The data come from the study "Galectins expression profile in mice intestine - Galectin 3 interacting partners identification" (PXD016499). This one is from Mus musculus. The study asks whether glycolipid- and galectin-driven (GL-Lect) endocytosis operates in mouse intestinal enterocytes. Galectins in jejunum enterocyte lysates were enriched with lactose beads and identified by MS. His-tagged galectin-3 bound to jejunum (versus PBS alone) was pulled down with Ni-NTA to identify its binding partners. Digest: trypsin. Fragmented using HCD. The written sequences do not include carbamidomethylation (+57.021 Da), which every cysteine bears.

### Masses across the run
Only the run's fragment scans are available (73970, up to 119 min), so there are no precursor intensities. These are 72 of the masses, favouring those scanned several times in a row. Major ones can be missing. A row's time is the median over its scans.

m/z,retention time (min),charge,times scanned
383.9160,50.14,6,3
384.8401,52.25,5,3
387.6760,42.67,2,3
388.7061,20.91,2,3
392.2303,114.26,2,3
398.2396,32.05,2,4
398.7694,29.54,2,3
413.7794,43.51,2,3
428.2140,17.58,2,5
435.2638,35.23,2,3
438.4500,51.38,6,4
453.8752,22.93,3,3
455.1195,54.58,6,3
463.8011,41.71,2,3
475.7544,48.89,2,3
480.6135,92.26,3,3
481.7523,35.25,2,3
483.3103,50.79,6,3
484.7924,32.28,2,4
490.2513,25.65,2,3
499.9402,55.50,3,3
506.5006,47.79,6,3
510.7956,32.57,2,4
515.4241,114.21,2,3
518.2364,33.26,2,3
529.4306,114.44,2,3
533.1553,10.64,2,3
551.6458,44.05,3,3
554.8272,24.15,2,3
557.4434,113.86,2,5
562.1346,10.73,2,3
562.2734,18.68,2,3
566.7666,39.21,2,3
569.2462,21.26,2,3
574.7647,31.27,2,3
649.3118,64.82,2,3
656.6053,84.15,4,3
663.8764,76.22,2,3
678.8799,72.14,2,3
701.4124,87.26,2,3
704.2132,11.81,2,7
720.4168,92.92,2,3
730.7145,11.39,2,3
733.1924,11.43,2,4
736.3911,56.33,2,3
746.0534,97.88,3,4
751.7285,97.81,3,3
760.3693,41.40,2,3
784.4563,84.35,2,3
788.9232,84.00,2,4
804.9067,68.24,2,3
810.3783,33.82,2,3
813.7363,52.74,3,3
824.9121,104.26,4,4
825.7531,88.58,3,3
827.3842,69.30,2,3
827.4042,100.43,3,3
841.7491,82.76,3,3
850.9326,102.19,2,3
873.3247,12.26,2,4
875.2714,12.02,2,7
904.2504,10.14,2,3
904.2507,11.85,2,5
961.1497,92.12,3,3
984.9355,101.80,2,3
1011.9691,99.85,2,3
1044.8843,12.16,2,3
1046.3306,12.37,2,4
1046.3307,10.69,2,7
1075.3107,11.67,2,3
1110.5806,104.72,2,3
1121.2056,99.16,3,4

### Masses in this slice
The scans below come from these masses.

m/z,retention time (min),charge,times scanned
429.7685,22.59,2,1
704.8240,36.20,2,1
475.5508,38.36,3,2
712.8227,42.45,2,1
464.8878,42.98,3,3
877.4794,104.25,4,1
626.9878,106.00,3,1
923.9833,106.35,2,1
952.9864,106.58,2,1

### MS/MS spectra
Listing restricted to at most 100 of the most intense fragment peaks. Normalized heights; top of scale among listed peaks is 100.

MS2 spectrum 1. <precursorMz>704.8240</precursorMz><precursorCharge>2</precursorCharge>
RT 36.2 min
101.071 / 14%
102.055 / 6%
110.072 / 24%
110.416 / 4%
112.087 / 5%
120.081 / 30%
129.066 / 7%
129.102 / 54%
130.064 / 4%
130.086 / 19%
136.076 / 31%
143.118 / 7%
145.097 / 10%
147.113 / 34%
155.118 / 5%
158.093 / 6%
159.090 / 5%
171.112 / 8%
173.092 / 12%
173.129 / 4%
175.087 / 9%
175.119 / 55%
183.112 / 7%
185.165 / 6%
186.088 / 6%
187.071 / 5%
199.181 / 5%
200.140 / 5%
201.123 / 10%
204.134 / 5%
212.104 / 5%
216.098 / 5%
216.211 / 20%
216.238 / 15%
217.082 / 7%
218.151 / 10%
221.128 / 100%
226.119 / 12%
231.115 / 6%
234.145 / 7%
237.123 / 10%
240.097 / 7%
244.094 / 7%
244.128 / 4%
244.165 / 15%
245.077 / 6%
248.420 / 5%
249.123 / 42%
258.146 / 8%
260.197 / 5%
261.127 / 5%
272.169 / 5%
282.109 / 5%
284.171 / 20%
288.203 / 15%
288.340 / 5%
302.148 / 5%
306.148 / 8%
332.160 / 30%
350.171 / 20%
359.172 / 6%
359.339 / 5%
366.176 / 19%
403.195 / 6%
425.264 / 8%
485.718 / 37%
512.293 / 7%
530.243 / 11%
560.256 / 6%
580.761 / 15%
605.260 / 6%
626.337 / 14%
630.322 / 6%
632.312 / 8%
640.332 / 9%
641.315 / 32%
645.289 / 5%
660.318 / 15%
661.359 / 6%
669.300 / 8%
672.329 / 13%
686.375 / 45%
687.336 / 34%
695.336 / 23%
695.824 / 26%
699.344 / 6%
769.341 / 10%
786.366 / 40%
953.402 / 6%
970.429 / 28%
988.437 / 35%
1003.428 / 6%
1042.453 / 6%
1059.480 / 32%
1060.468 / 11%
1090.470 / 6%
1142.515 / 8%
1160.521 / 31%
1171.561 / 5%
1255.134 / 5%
Ion assignments: {"a2": 221.128, "y1": 175.119, "b2": 249.123, "y6": 786.366, "y7-H2O++": 485.718, "y7": 988.437, "y8": 1059.480, "y9": 1160.521, "b3-H2O": 332.160, "imm. F": 120.081, "y7-H2O": 970.429, "prec-H2O++": 695.824, "imm. H": 110.072, "b3": 350.171, "y2": 288.203, "y9++": 580.761, "y5": 626.337, "int TA": 173.092, "y8++": 530.243, "int TA-CO": 145.097, "y6-NH3": 769.341, "y3": 425.264, "y9-H2O": 1142.515, "y4": 512.293, "y1-NH3": 158.093, "y8-NH3": 1042.453, "b4-H2O": 403.195, "b2-H2O": 231.115, "y10-H2O++": 645.289, "imm. R-NH3": 112.087, "imm. W": 159.090}
Rank 1: TFTAW(ox)CNSHLR (90%)

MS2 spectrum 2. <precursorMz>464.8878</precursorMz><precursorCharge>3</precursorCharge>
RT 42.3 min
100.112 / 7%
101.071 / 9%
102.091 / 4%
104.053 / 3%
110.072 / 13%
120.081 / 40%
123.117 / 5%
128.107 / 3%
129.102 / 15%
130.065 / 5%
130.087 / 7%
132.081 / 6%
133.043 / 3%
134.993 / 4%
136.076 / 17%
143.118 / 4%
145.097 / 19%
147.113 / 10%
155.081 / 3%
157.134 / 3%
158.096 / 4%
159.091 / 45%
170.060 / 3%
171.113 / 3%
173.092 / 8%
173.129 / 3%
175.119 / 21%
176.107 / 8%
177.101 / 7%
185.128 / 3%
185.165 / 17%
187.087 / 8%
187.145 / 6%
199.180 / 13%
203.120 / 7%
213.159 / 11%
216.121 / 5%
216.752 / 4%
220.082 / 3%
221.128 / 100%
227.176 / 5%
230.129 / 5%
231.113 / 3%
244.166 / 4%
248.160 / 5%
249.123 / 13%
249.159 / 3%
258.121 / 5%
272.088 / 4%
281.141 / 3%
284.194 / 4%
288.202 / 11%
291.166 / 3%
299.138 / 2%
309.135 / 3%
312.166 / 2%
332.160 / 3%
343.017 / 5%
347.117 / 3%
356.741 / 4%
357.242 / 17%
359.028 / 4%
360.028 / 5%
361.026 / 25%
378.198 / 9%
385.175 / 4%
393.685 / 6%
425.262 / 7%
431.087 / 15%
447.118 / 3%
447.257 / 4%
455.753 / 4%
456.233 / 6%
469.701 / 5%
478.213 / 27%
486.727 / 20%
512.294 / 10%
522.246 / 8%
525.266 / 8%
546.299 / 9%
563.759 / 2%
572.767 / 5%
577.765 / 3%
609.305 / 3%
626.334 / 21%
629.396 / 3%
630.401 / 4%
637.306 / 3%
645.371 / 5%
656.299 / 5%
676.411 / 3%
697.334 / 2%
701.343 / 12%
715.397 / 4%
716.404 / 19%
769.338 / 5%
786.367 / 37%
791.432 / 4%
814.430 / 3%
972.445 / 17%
Compared with scan 1, this peptide measures about 15.99 Da lighter. Shared peaks include scan 1's b2, y1, y2, y3, y4, y5 and y6. Shifted by that mass, divided by the ion's charge: that scan's y7 to 972.445, y8++ to 522.246, y9++ to 572.767.
Ion assignments: {"a2": 221.128, "imm. W": 159.091, "imm. F": 120.081, "y6": 786.367, "y7-NH3++": 478.213, "y5": 626.334, "y1": 175.119, "y7++": 486.727, "int TA-CO": 145.097, "y7": 972.445, "b2": 249.123, "imm. H": 110.072, "y2": 288.202, "y4": 512.294, "int TA": 173.092, "y8++": 522.246, "y3": 425.262, "y6++": 393.685, "y9++": 572.767, "int AW-CO": 230.129, "y6-NH3": 769.338, "int AW": 258.121, "y6-NH3++": 385.175, "int WC": 347.117, "int TA-H2O": 155.081, "b2-H2O": 231.113, "y5-NH3": 609.305, "b3-H2O": 332.160, "imm. C(cam)": 133.043, "y9-H2O++": 563.759}
Rank 1: TFTAWCNSHLR (99%)

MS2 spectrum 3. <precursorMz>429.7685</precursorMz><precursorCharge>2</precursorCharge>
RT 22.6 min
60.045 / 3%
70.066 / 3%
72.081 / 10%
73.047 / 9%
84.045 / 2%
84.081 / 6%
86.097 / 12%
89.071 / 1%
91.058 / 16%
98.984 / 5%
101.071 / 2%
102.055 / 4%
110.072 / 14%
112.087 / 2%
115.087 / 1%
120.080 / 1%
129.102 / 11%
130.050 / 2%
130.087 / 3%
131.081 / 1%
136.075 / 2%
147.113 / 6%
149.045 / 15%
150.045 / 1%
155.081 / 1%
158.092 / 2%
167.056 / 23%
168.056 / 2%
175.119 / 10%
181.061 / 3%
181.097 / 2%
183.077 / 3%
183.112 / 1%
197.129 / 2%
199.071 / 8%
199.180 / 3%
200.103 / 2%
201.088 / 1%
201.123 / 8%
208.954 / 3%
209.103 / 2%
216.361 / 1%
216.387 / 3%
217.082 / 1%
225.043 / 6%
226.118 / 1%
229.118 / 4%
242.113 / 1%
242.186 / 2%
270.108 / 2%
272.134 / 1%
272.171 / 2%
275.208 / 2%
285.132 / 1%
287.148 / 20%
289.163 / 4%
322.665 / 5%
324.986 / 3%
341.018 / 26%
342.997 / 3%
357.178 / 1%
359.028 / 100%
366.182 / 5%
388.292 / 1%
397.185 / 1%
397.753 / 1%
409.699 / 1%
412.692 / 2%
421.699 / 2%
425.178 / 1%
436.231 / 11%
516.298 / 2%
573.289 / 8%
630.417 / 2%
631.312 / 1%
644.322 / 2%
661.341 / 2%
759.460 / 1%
Ion assignments: {"imm. L/I": 86.097, "y1-H2O": 129.102, "imm. V": 72.081, "a2": 201.123, "y1": 147.113, "imm. K-NH3": 84.081, "b2": 229.118, "imm. E": 102.055, "y1-NH3": 130.087, "imm. E-H2O": 84.045, "y2": 275.208, "y5": 630.417, "y3": 388.292, "y6": 759.460}
Rank 1: VEEIIKK (90%)

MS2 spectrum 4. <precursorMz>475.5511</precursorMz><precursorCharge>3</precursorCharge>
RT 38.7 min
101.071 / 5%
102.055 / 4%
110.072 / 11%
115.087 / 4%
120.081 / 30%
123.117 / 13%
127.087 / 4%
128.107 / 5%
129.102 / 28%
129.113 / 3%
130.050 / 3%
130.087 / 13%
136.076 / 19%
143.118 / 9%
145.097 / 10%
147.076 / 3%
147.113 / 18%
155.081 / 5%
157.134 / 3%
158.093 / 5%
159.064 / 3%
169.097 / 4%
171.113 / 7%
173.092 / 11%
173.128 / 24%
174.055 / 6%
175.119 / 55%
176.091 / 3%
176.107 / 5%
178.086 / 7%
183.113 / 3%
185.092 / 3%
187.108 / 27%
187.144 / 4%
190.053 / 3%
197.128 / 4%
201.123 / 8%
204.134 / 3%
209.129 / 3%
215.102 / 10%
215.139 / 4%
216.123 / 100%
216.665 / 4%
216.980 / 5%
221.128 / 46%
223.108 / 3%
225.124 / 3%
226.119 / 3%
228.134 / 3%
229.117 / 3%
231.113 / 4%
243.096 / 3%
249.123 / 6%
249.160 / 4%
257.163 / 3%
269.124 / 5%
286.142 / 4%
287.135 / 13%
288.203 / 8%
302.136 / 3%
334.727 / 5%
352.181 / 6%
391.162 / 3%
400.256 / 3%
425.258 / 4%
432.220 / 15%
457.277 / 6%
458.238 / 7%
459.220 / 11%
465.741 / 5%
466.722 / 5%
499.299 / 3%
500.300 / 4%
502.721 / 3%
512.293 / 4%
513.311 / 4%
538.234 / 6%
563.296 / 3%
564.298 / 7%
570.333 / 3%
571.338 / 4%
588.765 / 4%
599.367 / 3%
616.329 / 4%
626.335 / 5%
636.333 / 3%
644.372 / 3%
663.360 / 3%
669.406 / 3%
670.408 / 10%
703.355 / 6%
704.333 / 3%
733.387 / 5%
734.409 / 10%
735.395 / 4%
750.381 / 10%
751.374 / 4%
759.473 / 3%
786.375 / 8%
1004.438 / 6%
Relative to scan 2, the neutral mass is about 31.99 Da heavier. Recurring here: that scan's b2, y1, y2, y3, y4, y5 and y6. Moved by the same mass, divided by the ion's charge: scan 2's y7 to 1004.438, y7++ to 502.721, y8++ to 538.234, y9++ to 588.765.
Ion assignments: {"y1": 175.119, "a2": 221.128, "imm. F": 120.081, "imm. H": 110.072, "y6": 786.375, "y2": 288.203, "y8++": 538.234, "y7": 1004.438, "b2": 249.123, "y1-NH3": 158.093, "y5": 626.335, "y4": 512.293, "y3": 425.258, "b2-H2O": 231.113, "y9++": 588.765, "int TAW(diox)": 391.162, "y7++": 502.721, "imm. R": 129.113}
Rank 1: TFTAW(diox)CNSHLR (90%)

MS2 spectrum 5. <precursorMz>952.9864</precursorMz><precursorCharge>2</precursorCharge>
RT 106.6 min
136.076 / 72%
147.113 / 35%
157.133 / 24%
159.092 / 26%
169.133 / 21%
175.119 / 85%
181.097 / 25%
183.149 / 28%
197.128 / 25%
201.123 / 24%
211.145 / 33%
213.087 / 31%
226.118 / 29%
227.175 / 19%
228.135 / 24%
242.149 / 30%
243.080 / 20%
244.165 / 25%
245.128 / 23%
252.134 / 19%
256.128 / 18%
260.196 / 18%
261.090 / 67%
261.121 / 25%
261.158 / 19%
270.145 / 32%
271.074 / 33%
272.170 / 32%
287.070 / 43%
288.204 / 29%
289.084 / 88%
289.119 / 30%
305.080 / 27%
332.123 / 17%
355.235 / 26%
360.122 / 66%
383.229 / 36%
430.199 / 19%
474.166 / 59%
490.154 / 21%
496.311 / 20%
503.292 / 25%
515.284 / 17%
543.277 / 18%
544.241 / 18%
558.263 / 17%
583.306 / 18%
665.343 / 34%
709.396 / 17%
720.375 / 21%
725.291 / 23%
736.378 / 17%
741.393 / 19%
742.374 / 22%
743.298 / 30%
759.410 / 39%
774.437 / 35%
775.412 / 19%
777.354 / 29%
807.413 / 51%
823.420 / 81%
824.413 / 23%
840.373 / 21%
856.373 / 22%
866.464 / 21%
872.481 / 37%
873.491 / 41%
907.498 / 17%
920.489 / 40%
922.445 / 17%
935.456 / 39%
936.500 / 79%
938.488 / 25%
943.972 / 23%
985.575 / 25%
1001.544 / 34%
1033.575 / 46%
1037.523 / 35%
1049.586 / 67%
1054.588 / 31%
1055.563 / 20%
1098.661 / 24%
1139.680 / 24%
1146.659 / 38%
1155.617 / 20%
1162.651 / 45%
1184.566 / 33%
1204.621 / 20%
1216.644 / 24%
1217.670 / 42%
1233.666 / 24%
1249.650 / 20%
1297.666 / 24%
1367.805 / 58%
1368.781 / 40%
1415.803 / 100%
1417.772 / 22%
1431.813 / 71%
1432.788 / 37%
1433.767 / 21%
Ion assignments: {"b2": 289.084, "y1": 175.119, "y7": 823.420, "y8": 936.500, "y13": 1431.813, "y9": 1049.586, "a2": 261.090, "b3": 360.122, "b4": 474.166, "y13-CH4SO": 1367.805, "y10": 1162.651, "int PTAL": 383.229, "y5": 665.343, "b2-H2O": 271.074, "int PTA": 270.145, "b7": 743.298, "y2": 288.204, "b7-H2O": 725.291, "prec-H2O++": 943.972, "b8": 856.373, "int PTALL": 496.311, "int PTA-H2O": 252.134, "a3": 332.123, "y6": 736.378}
Rank 1: (ac)-DMANPTALLLSAVM(ox)MLR (50%); alternatively (ac)-DMANPTALLLSAVMM(ox)LR (35%)
Localization is not certain.

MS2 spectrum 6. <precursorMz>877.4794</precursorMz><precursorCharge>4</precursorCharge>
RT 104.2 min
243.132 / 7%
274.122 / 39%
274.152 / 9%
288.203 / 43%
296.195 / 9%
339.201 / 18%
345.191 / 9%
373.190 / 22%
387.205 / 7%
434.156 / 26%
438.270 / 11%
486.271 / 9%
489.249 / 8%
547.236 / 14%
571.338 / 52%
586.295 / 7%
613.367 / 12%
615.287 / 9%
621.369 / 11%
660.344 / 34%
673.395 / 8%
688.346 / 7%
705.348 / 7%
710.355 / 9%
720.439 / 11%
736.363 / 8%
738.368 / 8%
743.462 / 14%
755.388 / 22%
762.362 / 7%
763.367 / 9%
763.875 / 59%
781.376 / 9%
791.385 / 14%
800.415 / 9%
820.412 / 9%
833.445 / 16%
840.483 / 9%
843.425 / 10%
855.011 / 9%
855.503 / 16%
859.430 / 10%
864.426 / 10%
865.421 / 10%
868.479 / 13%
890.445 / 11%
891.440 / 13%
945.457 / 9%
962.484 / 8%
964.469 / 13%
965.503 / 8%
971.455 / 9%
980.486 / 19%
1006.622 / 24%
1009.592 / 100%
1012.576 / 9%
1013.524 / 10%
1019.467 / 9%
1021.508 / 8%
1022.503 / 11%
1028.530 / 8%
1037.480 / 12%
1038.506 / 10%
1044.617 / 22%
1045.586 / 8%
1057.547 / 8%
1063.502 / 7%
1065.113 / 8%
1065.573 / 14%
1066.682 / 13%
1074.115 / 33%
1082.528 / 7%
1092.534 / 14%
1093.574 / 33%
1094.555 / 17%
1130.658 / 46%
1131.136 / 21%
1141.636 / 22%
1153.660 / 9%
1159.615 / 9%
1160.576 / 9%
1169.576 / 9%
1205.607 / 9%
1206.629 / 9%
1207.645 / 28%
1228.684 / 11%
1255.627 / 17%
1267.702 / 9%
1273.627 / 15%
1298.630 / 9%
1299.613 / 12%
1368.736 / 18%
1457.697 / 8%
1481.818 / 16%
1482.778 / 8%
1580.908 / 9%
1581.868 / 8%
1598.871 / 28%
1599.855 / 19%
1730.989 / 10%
Ion assignments: {"y10++": 571.338, "y2": 288.203, "b9": 1093.574, "y21++": 1207.645, "y14": 1598.871, "b6": 755.388, "y9": 1044.617, "b8": 980.486, "int PQL": 339.201, "y26-NH3++": 1481.818, "y6": 720.439, "y11": 1228.684, "int VPQL": 438.270, "y5": 621.369, "b6-NH3": 738.368, "b8-H2O": 962.484, "int PGFSWI": 688.346}
Rank 1: (ac)-ELQDKVPQLPGFSWIKPCLSPPNIVYIGLR (40%)

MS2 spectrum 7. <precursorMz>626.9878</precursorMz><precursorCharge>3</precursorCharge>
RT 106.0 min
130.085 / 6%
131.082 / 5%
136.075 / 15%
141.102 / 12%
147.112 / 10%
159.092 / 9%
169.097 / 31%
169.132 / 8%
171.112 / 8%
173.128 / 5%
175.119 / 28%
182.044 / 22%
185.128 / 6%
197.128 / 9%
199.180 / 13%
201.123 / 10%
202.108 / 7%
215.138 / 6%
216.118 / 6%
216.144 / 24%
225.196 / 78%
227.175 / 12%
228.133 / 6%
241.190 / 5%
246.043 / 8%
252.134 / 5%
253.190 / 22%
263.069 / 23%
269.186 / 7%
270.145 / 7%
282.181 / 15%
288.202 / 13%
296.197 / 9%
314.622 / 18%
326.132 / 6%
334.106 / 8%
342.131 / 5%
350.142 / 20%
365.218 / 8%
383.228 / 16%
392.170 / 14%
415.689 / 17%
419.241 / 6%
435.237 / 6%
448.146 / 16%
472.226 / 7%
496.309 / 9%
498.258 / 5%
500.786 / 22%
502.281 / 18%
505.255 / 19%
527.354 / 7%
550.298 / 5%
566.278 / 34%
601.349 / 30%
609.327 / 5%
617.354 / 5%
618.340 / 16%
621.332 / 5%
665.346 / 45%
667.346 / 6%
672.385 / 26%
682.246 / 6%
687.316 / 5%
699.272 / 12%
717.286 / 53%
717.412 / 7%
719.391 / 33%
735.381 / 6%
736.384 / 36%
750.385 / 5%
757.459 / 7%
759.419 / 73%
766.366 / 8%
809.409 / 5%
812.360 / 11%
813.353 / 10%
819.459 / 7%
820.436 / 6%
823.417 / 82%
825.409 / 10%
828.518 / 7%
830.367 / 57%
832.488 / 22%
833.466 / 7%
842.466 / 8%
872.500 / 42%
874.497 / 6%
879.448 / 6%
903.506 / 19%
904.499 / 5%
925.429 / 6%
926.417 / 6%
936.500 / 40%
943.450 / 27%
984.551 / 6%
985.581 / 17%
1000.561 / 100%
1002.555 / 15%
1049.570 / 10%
Ion assignments: {"y7": 823.417, "y7-CH4SO": 759.419, "b8": 830.367, "b7": 717.286, "y5": 665.346, "y8-CH4SO": 872.500, "y8": 936.500, "y6": 736.384, "y4": 566.278, "y5-CH4SO": 601.349, "y1": 175.119, "b9": 943.450, "y6-CH4SO": 672.385, "b2": 263.069, "y4-CH4SO": 502.281, "y9-CH4SO": 985.581, "int PTAL": 383.228, "b4": 448.146, "y2": 288.202, "b7-H2O": 699.272, "b8-H2O": 812.360, "int PTALL": 496.309, "b3": 334.106, "b8-CH4SO": 766.366, "int PTA": 270.145, "b9-NH3": 926.417, "y3": 435.237, "int PTA-H2O": 252.134, "y11++": 617.354}
Rank 1: DM(ox)ANPTALLLSAVMM(ox)LR (60%); alternatively DM(ox)ANPTALLLSAVM(ox)MLR (35%)
Localization is not certain.

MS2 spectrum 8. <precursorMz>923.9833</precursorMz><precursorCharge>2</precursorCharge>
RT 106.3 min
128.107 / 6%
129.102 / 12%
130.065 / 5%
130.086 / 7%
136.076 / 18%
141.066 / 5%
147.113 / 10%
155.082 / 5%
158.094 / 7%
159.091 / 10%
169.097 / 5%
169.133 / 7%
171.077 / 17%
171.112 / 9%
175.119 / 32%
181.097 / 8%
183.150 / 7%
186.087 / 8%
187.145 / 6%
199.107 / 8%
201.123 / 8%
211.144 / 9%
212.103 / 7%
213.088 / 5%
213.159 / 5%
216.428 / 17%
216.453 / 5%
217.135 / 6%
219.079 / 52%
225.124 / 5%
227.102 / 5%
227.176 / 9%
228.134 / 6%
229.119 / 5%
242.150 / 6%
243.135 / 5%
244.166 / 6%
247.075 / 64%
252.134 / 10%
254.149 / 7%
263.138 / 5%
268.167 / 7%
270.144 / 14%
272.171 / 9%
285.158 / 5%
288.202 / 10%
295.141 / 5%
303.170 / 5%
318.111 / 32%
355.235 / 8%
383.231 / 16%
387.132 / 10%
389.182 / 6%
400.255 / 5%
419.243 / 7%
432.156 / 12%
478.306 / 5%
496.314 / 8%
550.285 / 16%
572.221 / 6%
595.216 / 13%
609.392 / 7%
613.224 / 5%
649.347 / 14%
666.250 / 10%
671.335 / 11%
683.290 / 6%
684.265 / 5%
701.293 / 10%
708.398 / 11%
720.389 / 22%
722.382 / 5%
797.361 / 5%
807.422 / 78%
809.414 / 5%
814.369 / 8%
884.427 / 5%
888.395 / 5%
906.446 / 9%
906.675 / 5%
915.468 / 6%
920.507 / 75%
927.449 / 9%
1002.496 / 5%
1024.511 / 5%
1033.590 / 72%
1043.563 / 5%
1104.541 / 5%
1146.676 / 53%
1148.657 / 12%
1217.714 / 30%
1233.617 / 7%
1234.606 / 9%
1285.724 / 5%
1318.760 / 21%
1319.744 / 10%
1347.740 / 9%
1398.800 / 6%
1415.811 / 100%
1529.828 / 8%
Ion assignments: {"y13": 1415.811, "y7": 807.422, "y8": 920.507, "y9": 1033.590, "b2": 247.075, "y10": 1146.676, "a2": 219.079, "b3": 318.111, "y1": 175.119, "y11": 1217.714, "y6": 720.389, "y12": 1318.760, "int PTAL": 383.231, "y4": 550.285, "int PTA": 270.144, "y5": 649.347, "b4": 432.156, "int PTA-H2O": 252.134, "y2": 288.202, "b7": 701.293, "int AV": 171.112, "b9": 927.449, "int LL": 227.176, "b8": 814.369, "int PT": 199.107, "int PT-H2O": 181.097, "int PTALL": 496.314, "int AN": 186.087, "int LS": 201.123, "int NP": 212.103, "y3": 419.243, "y1-NH3": 158.094, "prec-NH3++": 915.468, "int SAVM": 389.182, "y13-NH3": 1398.800, "b7-H2O": 683.290, "b6-NH3": 613.224, "b7-NH3": 684.265, "b8-NH3": 797.361}
Rank 1: DMANPTALLLSAVMMLR (99%)

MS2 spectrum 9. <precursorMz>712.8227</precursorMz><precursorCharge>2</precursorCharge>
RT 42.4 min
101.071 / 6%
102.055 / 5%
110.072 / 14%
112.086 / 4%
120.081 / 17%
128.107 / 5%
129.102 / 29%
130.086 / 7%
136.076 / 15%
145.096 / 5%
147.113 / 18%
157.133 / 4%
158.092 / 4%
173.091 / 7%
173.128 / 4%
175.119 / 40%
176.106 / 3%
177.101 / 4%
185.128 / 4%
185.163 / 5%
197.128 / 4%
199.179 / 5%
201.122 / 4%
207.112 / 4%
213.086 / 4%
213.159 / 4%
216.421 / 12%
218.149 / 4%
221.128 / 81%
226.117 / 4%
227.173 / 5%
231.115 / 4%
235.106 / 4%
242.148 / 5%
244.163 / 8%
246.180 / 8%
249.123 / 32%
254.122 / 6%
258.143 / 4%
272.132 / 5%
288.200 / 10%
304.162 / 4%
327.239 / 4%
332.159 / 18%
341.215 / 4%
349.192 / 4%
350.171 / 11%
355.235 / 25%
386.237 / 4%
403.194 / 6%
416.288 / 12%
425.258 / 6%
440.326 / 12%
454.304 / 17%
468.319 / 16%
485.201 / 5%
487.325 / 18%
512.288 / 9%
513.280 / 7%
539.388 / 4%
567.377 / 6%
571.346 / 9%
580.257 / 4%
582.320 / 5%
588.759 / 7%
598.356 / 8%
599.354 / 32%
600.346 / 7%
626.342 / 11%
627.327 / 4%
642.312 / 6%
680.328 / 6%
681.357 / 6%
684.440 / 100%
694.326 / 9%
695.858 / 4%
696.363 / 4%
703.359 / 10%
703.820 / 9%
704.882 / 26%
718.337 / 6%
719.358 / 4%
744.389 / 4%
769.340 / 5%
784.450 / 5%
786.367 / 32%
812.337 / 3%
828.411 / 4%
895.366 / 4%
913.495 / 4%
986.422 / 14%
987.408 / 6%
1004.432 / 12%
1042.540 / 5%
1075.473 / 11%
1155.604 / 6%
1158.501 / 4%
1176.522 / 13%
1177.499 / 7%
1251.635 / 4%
The same neutral mass as scan 4, at another charge, but 4 min later. The peaks in common include that scan's y1, y2, y3, y4, y5, y6, y7 and y9++.
Ion assignments: {"a2": 221.128, "y1": 175.119, "b2": 249.123, "y6": 786.367, "b3-H2O": 332.159, "imm. F": 120.081, "y7-H2O": 986.422, "imm. H": 110.072, "y9": 1176.522, "y7": 1004.432, "y5": 626.342, "b3": 350.171, "y8": 1075.473, "y2": 288.200, "prec-H2O++": 703.820, "y4": 512.288, "y9++": 588.759, "y3": 425.258, "y7-NH3": 987.408, "b4-H2O": 403.194, "y6-NH3": 769.340, "y9-NH3++": 580.257, "y9-H2O": 1158.501, "imm. R-NH3": 112.086, "y1-NH3": 158.092, "b2-H2O": 231.115}
Rank 1: TFTAW(diox)CNSHLR (90%)

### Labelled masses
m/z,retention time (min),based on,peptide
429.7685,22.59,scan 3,VEEIIKK
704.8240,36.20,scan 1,TFTAW(ox)CNSHLR
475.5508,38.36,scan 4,TFTAW(diox)CNSHLR
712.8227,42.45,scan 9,TFTAW(diox)CNSHLR
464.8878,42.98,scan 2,TFTAWCNSHLR
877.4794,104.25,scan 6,(ac)-ELQDKVPQLPGFSWIKPCLSPPNIVYIGLR (only a guess)
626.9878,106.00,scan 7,DM(ox)ANPTALLLSAVMM(ox)LR (site uncertain)
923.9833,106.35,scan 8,DMANPTALLLSAVMMLR
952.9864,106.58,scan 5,(ac)-DMANPTALLLSAVM(ox)MLR (site uncertain)